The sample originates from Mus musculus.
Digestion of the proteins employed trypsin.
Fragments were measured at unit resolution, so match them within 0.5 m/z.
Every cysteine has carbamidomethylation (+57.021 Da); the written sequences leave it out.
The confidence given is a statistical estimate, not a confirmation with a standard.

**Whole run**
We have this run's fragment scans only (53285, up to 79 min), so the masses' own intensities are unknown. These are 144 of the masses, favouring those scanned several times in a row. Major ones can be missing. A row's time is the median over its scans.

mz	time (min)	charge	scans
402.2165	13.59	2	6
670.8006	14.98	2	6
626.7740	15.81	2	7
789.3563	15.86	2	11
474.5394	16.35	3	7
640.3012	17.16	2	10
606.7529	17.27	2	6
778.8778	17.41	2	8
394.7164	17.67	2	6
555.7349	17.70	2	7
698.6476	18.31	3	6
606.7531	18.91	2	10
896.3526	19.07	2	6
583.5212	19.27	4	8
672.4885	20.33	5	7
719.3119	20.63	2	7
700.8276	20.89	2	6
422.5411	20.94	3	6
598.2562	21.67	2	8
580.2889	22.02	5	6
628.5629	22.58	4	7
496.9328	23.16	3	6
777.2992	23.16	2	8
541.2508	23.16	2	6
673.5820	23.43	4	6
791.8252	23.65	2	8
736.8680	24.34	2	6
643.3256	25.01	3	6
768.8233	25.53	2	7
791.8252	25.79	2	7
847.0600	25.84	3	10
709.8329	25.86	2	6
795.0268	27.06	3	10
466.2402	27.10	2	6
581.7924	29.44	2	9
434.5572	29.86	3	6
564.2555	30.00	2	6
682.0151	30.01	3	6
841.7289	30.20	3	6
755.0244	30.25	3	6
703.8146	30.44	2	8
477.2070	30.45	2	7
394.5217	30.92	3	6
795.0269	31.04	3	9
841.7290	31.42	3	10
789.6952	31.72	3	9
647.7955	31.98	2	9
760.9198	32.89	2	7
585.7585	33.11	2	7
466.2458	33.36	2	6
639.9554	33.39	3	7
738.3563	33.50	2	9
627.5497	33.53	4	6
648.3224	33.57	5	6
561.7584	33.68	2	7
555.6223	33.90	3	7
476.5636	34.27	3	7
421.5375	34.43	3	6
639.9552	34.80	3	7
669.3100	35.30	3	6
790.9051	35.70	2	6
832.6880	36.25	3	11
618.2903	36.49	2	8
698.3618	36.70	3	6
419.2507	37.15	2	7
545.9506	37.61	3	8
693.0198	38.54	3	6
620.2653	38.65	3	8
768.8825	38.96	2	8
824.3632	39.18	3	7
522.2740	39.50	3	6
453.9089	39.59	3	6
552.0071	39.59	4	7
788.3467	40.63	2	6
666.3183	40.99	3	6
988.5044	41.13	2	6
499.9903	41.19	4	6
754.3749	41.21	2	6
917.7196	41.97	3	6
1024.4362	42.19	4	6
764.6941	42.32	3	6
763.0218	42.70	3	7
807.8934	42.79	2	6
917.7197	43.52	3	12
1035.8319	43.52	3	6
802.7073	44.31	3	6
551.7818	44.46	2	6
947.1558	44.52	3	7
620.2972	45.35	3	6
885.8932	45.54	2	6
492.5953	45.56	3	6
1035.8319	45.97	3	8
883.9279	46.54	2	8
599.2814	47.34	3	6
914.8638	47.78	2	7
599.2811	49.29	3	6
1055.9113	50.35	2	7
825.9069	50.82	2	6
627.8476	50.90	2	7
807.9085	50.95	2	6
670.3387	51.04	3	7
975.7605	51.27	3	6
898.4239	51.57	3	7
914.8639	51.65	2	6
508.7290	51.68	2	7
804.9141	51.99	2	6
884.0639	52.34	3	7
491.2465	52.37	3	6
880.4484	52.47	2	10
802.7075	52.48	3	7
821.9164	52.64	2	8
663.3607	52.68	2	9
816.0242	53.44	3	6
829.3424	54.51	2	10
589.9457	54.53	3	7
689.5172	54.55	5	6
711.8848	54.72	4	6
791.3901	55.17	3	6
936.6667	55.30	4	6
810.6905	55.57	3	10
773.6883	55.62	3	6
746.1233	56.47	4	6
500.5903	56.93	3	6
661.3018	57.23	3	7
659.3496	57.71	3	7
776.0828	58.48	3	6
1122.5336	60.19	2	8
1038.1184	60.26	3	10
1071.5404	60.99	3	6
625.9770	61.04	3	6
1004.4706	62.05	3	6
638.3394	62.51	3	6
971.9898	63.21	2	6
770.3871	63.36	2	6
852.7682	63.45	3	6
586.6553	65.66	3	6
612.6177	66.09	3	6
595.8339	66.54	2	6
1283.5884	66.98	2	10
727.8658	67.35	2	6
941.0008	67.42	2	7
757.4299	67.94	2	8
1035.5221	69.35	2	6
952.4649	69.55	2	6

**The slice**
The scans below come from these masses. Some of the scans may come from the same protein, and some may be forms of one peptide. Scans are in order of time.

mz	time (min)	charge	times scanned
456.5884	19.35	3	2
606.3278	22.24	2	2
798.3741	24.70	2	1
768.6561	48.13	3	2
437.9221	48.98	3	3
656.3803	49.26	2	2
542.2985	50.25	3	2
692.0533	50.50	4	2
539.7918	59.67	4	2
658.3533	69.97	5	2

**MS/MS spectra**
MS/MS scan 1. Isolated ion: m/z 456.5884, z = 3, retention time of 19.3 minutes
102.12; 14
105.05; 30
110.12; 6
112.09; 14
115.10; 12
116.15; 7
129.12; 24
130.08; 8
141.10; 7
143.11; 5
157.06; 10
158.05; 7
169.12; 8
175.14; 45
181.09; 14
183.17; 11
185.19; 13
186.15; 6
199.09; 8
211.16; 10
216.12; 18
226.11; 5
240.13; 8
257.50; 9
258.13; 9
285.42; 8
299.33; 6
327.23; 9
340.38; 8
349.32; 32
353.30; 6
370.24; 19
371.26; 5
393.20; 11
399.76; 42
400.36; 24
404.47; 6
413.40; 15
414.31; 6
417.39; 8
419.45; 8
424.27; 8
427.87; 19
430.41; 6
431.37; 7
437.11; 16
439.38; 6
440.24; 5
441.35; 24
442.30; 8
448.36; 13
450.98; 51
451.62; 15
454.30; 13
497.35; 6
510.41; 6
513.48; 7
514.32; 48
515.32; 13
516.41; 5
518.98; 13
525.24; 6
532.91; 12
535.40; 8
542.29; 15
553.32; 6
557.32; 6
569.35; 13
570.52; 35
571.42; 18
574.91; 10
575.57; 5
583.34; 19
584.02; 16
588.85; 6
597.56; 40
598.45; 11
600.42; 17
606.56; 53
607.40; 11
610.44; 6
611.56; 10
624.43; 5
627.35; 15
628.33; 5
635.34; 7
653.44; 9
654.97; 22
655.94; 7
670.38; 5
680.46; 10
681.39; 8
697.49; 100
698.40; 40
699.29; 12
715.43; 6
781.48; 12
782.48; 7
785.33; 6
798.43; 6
Putative peptide: RAAAAEGARPLER
Confidence: 99%
Fragment ions: 129.12 a_1 | 175.14 y_1 | 211.16 b_2-NH3 | 299.33 b_3 | 370.24 b_4 | 399.76 y_7++ | 417.39 y_3 | 424.27 b_5-NH3 | 427.87 b_9++ | 441.35 b_5 | 442.30 b_5 M+1 | 450.98 precursor-H2O+++ | 514.32 y_4 | 515.32 y_4 M+1 | 532.91 b_11++ | 535.40 y_10++ | 597.56 b_12++ | 606.56 y_12++ | 627.35 b_7 | 628.33 b_7 M+1 | 653.44 y_5-NH3 | 670.38 y_5 | 781.48 y_7-NH3 | 782.48 y_7-NH3 M+1 | 798.43 y_7

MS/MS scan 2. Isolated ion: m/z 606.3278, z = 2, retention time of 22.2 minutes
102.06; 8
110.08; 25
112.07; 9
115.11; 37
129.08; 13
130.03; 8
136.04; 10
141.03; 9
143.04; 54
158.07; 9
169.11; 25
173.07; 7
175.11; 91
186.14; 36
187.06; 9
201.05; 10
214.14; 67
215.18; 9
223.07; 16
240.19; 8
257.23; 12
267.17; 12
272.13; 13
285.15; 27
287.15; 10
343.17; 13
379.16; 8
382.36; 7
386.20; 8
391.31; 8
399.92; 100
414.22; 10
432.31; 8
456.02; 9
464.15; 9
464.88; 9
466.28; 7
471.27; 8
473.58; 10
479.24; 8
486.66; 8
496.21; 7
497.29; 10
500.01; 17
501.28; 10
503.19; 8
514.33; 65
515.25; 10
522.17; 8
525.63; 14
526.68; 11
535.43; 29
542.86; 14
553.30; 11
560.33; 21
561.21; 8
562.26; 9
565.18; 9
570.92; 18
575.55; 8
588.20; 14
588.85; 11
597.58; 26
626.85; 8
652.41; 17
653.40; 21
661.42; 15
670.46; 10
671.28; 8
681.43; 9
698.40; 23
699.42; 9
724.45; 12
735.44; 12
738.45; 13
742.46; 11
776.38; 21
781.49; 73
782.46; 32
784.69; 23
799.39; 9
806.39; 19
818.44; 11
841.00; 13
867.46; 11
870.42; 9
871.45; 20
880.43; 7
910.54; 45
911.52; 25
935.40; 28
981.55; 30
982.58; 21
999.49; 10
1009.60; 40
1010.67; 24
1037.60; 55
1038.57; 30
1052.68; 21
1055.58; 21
Against scan 1, this peptide measures about 156.10 Da lighter. Shared peaks include that scan's y_1, y_4, y_5, y_7++ and y_10++. Shifted by that mass: that scan's b_3 to 143.04 (b_2 here), b_4 to 214.14 (b_3 here), b_5 to 285.15 (b_4 here), b_7 to 471.27 (b_6 here).
Putative peptide: AAAAEGARPLER
Confidence: 99%
Fragment ions: 115.11 a_2 | 143.04 b_2 | 158.07 y_1-NH3 | 175.11 y_1 | 186.14 a_3 | 214.14 b_3 | 257.23 a_4 | 267.17 b_4-H2O | 285.15 b_4 | 287.15 y_2-NH3 | 386.20 a_5 | 399.92 y_7++ | 414.22 b_5 | 471.27 b_6 | 496.21 y_4-H2O | 497.29 y_4-NH3 | 500.01 y_9++ | 514.33 y_4 | 515.25 y_4 M+1 | 535.43 y_10++ | 570.92 y_11++ | 597.58 precursor-H2O++ | 652.41 y_5-H2O | 653.40 y_5-NH3 | 670.46 y_5 | 698.40 b_8 | 699.42 b_8 M+1 | 724.45 y_6-NH3 | 781.49 y_7-NH3 | 782.46 y_7-NH3 M+1 | 880.43 a_10 | 981.55 y_9-NH3 | 982.58 y_9-NH3 M+1 | 1037.60 b_11 | 1038.57 b_11 M+1

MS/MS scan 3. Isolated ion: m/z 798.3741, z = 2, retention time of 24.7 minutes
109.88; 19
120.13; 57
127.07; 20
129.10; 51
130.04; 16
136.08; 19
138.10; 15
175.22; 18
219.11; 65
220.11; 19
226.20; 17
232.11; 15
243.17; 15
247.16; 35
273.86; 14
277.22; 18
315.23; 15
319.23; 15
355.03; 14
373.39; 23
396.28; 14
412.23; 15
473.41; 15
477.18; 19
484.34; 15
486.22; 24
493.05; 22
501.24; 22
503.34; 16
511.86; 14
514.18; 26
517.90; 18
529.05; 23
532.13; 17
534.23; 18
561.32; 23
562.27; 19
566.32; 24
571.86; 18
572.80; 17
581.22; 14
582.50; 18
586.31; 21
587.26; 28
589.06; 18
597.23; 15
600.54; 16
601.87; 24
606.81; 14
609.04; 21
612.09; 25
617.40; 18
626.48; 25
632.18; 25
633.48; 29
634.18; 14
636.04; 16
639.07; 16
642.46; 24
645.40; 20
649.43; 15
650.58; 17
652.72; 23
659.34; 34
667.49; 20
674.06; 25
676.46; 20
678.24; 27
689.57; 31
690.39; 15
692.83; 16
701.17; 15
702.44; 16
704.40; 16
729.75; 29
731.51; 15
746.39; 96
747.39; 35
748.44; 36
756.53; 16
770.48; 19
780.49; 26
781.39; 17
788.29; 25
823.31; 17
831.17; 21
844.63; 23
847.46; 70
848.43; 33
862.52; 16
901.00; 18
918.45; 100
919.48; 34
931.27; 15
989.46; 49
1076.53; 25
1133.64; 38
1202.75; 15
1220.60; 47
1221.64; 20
Putative peptide: VFESGSAATGGNQASGR
Confidence: 99%
Fragment ions: 120.13 imm(F) | 175.22 y_1 | 219.11 a_2 | 232.11 y_2 | 247.16 b_2 | 319.23 y_3 | 501.24 y_5-NH3 | 678.24 b_7 | 746.39 y_8 | 747.39 y_8 M+1 | 847.46 y_9 | 848.43 y_9 M+1 | 918.45 y_10 | 919.48 y_10 M+1 | 989.46 y_11 | 1076.53 y_12 | 1133.64 y_13 | 1220.60 y_14 | 1221.64 y_14 M+1

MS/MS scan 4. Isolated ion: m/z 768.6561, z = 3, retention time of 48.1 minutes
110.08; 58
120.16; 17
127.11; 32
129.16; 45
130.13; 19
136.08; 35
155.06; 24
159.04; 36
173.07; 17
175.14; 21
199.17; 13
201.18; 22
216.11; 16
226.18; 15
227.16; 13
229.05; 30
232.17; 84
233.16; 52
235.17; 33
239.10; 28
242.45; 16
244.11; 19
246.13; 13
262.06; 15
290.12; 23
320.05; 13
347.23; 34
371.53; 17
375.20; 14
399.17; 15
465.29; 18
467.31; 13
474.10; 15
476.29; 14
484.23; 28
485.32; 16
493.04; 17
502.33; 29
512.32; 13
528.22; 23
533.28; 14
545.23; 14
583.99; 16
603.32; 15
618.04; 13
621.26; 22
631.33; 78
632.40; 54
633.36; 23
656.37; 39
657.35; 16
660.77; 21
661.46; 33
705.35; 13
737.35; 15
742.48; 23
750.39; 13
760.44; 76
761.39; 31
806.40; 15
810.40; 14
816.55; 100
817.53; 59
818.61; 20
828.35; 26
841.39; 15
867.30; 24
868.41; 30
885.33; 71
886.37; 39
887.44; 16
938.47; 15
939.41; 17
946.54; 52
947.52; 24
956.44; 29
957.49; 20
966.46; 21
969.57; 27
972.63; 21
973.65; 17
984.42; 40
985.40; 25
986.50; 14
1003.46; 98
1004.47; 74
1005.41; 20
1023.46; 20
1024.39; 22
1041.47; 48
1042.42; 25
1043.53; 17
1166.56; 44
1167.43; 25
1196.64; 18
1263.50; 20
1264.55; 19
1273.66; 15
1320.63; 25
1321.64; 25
Putative peptide: HTCEQGDGVGPYGWEFHDGR
Confidence: 99%
Fragment ions: 110.08 imm(H) | 120.16 imm(F) | 136.08 imm(Y) | 159.04 imm(W) | 175.14 y_1 | 232.17 y_2 | 239.10 b_2 | 347.23 y_3 | 399.17 b_3 | 484.23 y_4 | 493.04 b_9++ or y_13+++ | 502.33 y_8++ | 512.32 b_10-H2O++ | 528.22 b_4 | 583.99 y_9++ | 631.33 y_5 | 656.37 b_5 | 657.35 b_5 M+1 | 660.77 y_11++ | 760.44 y_6 | 761.39 y_6 M+1 | 828.35 b_7 | 885.33 b_8 | 886.37 b_8 M+1 | 946.54 y_7 | 947.52 y_7 M+1 | 956.44 a_9 | 966.46 b_9-H2O | 984.42 b_9 | 985.40 b_9 M+1 | 1003.46 y_8 | 1004.47 y_8 M+1 | 1023.46 b_10-H2O | 1041.47 b_10 | 1042.42 b_10 M+1 | 1166.56 y_9 | 1167.43 y_9 M+1 | 1320.63 y_11 | 1321.64 y_11 M+1

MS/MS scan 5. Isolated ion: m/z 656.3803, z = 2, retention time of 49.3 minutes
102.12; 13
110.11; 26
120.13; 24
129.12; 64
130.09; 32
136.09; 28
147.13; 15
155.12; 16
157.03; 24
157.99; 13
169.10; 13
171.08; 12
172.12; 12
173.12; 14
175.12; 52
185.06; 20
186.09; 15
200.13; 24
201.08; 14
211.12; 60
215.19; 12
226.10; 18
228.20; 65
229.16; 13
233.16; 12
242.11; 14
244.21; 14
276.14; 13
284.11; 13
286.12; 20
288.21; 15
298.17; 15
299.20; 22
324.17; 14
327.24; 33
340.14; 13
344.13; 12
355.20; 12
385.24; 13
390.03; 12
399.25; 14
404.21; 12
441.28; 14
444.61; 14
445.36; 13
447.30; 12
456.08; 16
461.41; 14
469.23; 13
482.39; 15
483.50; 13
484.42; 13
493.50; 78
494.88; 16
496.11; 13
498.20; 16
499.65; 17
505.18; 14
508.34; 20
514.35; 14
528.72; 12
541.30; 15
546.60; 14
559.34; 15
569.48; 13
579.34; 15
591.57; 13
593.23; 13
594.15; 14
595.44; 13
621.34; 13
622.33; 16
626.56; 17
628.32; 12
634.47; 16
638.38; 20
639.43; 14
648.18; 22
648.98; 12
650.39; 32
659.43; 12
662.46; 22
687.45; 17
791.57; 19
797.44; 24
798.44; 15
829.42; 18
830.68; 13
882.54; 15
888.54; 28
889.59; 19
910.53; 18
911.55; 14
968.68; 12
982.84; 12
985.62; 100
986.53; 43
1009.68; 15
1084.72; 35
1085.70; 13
Putative peptide: ARVPPEFLVQR
Confidence: 99%
Fragment ions: 120.13 imm(F) | 175.12 y_1 | 200.13 a_2 | 211.12 b_2-NH3 | 228.20 b_2 | 299.20 a_3 | 327.24 b_3 | 385.24 y_3-NH3 | 493.50 y_8++ | 650.39 b_6 | 662.46 y_5 | 791.57 y_6 | 797.44 b_7 | 798.44 b_7 M+1 | 888.54 y_7 | 889.59 y_7 M+1 | 910.53 b_8 | 985.62 y_8 | 986.53 y_8 M+1 | 1009.68 b_9 | 1084.72 y_9 | 1085.70 y_9 M+1

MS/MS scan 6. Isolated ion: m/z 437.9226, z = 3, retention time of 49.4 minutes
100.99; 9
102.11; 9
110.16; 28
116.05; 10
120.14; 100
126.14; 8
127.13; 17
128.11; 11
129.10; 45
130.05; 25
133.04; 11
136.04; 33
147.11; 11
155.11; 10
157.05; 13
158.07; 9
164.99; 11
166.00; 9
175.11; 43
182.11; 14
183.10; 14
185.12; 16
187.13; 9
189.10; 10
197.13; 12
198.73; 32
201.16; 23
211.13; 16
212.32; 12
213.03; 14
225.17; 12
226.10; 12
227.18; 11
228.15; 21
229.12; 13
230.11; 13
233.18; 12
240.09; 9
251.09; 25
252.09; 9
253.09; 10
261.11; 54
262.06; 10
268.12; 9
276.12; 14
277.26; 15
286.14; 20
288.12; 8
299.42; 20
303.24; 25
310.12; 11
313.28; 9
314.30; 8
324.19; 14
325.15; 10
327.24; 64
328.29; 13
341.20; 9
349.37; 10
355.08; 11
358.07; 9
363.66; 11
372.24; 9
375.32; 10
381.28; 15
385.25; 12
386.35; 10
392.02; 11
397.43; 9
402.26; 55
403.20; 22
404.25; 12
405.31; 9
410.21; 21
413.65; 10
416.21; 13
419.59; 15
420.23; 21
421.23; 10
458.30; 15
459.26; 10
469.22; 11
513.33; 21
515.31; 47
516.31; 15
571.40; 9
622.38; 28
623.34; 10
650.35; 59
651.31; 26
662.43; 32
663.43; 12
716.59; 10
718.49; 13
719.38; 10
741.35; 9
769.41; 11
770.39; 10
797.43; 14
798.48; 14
The same neutral mass as scan 5, in a different charge state and at about the same time. The peaks in common include that scan's b_2, b_3, b_6, b_7, y_1 and y_5.
Putative peptide: ARVPPEFLVQR
Confidence: 99%
Fragment ions: 120.14 imm(F) | 175.11 y_1 | 211.13 b_2-NH3 | 228.15 b_2 | 261.11 b_5++ | 303.24 y_2 | 327.24 b_3 | 385.25 y_3-NH3 | 402.26 y_3 | 515.31 y_4 | 516.31 y_4 M+1 | 650.35 b_6 | 651.31 b_6 M+1 | 662.43 y_5 | 663.43 y_5 M+1 | 797.43 b_7

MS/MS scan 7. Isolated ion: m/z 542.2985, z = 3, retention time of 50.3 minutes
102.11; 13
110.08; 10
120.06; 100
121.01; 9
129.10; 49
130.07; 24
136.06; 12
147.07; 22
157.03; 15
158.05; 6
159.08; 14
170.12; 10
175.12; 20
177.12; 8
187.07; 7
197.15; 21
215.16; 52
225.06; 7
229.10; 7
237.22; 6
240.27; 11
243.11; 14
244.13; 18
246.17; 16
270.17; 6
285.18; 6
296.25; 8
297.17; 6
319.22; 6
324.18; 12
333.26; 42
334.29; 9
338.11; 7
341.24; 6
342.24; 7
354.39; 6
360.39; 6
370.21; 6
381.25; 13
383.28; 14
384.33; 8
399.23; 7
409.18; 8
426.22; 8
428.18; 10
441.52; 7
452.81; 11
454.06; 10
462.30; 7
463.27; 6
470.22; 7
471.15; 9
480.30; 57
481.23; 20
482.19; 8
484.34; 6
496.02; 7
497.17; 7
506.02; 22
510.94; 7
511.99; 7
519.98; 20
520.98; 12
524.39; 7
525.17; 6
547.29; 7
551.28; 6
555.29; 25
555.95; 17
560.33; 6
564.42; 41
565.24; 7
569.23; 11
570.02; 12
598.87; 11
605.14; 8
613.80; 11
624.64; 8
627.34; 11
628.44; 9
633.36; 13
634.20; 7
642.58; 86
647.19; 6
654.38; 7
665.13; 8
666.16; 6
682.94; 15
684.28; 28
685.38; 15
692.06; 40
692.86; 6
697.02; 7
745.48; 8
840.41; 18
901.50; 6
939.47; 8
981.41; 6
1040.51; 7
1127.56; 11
Putative peptide: EIVGVSTVWRDHVK
Confidence: 99%
Fragment ions: 102.11 a_1 | 110.08 imm(H) | 129.10 y_1-H2O | 147.07 y_1 | 159.08 imm(W) | 215.16 a_2 | 225.06 b_2-H2O | 229.10 y_2-NH3 | 243.11 b_2 | 246.17 y_2 | 324.18 b_3-H2O | 342.24 b_3 | 381.25 b_4-H2O | 383.28 y_3 | 399.23 b_4 | 480.30 b_5-H2O or y_4-H2O | 555.29 b_10-H2O++ or y_9-H2O++ | 564.42 y_9++ or b_10++ | 613.80 y_10++ | 642.58 y_11++ | 654.38 y_5 | 692.06 y_12++ | 840.41 y_6 | 939.47 y_7 | 1040.51 y_8 | 1127.56 y_9 or b_10

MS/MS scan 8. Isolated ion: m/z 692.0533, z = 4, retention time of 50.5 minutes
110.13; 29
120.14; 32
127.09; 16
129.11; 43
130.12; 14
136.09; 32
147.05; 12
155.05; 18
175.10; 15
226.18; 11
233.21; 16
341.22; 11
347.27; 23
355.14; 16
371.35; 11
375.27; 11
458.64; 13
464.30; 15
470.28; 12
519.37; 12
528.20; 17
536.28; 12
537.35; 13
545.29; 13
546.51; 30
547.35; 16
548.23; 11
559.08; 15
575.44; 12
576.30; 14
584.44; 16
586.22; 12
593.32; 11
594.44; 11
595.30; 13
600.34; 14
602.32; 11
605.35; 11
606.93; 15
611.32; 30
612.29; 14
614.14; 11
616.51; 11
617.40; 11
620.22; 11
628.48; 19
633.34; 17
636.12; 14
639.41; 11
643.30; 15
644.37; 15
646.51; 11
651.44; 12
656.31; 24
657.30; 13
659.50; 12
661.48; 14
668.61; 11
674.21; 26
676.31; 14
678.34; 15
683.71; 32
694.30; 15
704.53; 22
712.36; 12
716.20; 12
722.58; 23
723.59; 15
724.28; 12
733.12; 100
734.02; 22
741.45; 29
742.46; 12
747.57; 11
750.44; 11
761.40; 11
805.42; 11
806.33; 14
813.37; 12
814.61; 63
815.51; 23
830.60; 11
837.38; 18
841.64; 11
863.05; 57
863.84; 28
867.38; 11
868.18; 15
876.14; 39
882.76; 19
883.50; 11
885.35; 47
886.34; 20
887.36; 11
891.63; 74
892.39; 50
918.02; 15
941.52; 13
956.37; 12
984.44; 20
Against scan 4, this peptide measures about 461.24 Da heavier. Shared peaks include scan 4's b_4, b_5, b_8, b_9 and y_1. Shifted by that mass, divided by the ion's charge: scan 4's y_8++ to 733.12 (y_12++ here), y_9++ to 814.61 (y_13++ here), y_11++ to 891.63 (y_15++ here).
Putative peptide: HTCEQGDGVGPYGWEFHDGRTFGR
Confidence: 99%
Fragment ions: 110.13 imm(H) | 120.14 imm(F) | 136.09 imm(Y) | 175.10 y_1 | 528.20 b_4 | 651.44 b_12++ | 656.31 b_5 | 657.30 b_5 M+1 | 733.12 y_12++ | 814.61 y_13++ | 863.05 y_14++ | 867.38 b_8-H2O | 885.35 b_8 | 886.34 b_8 M+1 | 891.63 y_15++ | 984.44 b_9

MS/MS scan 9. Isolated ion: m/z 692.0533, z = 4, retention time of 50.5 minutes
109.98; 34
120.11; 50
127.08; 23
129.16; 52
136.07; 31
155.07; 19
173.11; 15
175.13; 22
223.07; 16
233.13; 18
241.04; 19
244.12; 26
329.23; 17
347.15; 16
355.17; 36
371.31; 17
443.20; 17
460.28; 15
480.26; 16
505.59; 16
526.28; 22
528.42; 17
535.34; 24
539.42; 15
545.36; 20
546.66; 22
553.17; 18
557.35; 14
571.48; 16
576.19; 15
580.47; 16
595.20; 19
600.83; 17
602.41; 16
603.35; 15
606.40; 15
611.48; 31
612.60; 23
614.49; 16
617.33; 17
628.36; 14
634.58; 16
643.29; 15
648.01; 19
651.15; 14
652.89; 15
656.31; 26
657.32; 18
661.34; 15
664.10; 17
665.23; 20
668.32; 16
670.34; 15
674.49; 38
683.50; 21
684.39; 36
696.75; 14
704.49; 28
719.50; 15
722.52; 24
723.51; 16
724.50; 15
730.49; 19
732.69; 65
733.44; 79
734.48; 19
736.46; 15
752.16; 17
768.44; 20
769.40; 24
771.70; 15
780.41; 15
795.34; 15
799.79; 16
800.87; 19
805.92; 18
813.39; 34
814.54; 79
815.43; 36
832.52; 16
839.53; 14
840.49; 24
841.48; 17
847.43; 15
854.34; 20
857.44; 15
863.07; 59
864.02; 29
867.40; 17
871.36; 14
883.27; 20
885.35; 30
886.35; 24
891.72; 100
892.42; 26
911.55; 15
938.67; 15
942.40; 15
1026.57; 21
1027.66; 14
The same precursor as scan 8 and at about the same time. The peaks in common include that scan's b_5, b_8, y_1, y_12++, y_13++, y_14++ and y_15++.
Putative peptide: HTCEQGDGVGPYGWEFHDGRTFGR
Confidence: 99%
Fragment ions: 109.98 imm(H) | 120.11 imm(F) | 136.07 imm(Y) | 175.13 y_1 | 443.20 b_8++ | 480.26 y_4 | 611.48 y_10++ | 656.31 b_5 | 732.69 y_12++ | 814.54 y_13++ | 863.07 y_14++ | 885.35 b_8 | 891.72 y_15++

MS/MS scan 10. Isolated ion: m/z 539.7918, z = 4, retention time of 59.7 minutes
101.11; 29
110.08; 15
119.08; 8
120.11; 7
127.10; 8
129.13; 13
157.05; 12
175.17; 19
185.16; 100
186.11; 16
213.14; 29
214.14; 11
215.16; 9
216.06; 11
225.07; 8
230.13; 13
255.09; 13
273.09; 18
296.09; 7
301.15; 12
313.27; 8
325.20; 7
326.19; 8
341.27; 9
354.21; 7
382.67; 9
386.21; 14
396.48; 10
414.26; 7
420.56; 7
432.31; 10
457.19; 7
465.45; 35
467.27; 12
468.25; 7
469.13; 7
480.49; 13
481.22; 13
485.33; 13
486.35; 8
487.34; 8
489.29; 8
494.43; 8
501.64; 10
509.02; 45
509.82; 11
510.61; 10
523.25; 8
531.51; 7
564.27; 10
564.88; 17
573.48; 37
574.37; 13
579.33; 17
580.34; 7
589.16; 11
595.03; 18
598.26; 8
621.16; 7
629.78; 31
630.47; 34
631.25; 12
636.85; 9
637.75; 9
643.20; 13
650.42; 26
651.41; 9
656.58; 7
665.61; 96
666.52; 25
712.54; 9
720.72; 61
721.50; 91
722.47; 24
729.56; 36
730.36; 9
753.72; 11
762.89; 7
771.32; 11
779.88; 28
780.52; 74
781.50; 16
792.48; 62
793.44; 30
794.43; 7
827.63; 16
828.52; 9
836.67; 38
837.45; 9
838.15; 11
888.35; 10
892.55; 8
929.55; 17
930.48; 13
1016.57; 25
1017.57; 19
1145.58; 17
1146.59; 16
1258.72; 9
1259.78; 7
Putative peptide: LVGSQLTQALESHAAAFKER
Confidence: 99%
Fragment ions: 110.08 imm(H) | 175.17 y_1 | 185.16 a_2 | 213.14 b_2 | 420.56 y_11+++ | 432.31 y_3 | 465.45 y_8++ | 467.27 b_5-H2O | 485.33 b_5 | 509.02 y_9++ | 573.48 y_10++ | 579.33 y_4 | 629.78 y_11++ or y_17+++ | 650.42 y_5 | 651.41 y_5 M+1 | 656.58 y_12-H2O++ | 665.61 y_12++ | 721.50 y_6 | 722.47 y_6 M+1 | 729.56 y_13++ | 779.88 y_14++ | 792.48 y_7 | 793.44 y_7 M+1 | 827.63 b_8 or y_15-H2O++ | 836.67 y_15++ | 929.55 y_8 | 1016.57 y_9 | 1017.57 y_9 M+1 | 1145.58 y_10 | 1258.72 y_11 | 1259.78 y_11 M+1

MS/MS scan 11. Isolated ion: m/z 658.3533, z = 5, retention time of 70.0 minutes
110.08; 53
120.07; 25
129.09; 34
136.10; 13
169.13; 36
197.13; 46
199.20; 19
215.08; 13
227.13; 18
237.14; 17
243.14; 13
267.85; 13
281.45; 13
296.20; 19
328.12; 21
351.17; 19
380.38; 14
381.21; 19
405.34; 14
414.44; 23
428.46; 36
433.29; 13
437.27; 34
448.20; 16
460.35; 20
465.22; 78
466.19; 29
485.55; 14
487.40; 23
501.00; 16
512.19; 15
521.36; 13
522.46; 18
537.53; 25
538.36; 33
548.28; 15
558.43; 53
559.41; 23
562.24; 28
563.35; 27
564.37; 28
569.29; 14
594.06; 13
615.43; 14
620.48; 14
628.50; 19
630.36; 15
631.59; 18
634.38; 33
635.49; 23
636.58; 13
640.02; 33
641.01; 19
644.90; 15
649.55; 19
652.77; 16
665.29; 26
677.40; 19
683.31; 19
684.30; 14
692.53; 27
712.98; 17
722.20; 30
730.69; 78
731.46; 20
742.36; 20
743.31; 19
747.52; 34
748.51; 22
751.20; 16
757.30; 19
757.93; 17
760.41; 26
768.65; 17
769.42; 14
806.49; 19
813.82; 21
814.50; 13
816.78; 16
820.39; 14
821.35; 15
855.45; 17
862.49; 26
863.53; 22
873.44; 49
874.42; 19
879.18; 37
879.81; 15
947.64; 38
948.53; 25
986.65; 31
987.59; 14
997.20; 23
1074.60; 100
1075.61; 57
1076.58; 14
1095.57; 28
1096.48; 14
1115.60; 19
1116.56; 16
Putative peptide: AAHANPPTLLLPVVHMLEGHDPDDLAFLRK
Confidence: 99%
Fragment ions: 110.08 imm(H) | 120.07 imm(F) | 129.09 y_1-H2O | 351.17 b_4 | 437.27 b_9++ or a_5 | 448.20 b_5-NH3 | 465.22 b_5 | 466.19 b_5 M+1 | 562.24 b_6 | 563.35 y_4 | 634.38 y_5 | 730.69 y_19+++ | 742.36 b_8-H2O | 747.52 y_6 | 760.41 b_8 | 855.45 b_9-H2O | 862.49 y_7 | 873.44 b_9 | 874.42 b_9 M+1 | 879.18 y_15++ | 947.64 y_16++ | 986.65 b_10 | 987.59 b_10 M+1 | 997.20 y_17++ | 1074.60 y_9 | 1075.61 y_9 M+1

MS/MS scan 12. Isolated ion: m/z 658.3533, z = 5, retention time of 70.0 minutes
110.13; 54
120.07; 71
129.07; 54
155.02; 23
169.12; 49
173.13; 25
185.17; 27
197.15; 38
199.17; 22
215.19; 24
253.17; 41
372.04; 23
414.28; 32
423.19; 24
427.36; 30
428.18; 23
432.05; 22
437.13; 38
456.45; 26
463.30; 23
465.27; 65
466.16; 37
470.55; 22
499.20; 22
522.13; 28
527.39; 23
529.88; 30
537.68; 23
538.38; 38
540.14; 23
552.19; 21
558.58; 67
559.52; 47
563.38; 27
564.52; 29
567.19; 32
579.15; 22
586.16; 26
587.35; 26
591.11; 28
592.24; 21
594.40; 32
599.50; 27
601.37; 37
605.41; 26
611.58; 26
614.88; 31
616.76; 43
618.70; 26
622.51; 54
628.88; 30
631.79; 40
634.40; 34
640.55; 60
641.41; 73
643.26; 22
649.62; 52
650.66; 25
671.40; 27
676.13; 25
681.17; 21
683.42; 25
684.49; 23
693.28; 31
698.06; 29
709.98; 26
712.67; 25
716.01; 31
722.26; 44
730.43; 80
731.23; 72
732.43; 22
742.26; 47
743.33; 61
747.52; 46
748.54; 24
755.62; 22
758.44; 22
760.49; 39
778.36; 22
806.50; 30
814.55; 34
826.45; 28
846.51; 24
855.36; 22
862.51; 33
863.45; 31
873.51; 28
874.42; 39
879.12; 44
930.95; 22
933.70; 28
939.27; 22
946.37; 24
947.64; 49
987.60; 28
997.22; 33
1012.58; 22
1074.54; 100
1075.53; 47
Same precursor as scan 11 and at about the same time. The peaks in common include that scan's y_4, y_5, y_6, y_7, y_9, y_15++, y_16++ and y_17++.
Putative peptide: AAHANPPTLLLPVVHMLEGHDPDDLAFLRK
Confidence: 90%
Fragment ions: 110.13 imm(H) | 120.07 imm(F) | 129.07 y_1-H2O | 465.27 b_5 | 563.38 y_4 | 634.40 y_5 | 698.06 b_14++ or y_18+++ | 747.52 y_6 | 748.54 y_6 M+1 | 760.49 b_8 | 862.51 y_7 | 873.51 b_9 | 879.12 y_15++ | 947.64 y_16++ | 997.22 y_17++ | 1074.54 y_9 | 1075.53 y_9 M+1

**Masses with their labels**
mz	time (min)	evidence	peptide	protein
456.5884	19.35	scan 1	RAAAAEGARPLER	Mogs
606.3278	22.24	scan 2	AAAAEGARPLER	Mogs
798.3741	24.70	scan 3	VFESGSAATGGNQASGR	Mogs
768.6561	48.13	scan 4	HTCEQGDGVGPYGWEFHDGR	Mogs
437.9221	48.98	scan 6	ARVPPEFLVQR	Mogs
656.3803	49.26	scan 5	ARVPPEFLVQR	Mogs
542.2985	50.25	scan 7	EIVGVSTVWRDHVK	Acot9
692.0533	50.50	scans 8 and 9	HTCEQGDGVGPYGWEFHDGRTFGR	Mogs
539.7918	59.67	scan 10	LVGSQLTQALESHAAAFKER	Mogs
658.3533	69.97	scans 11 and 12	AAHANPPTLLLPVVHMLEGHDPDDLAFLRK	Mogs

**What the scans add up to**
- Scans 1, 2, 3, 4, 5, 6, 8, 9, 10, 11 and 12: 8 peptides of Mannosyl-oligosaccharide glucosidase (Mogs, Q80UM7). These scans cover residues 9-21, 134-157, 332-368 and 493-533 of its 834 residues.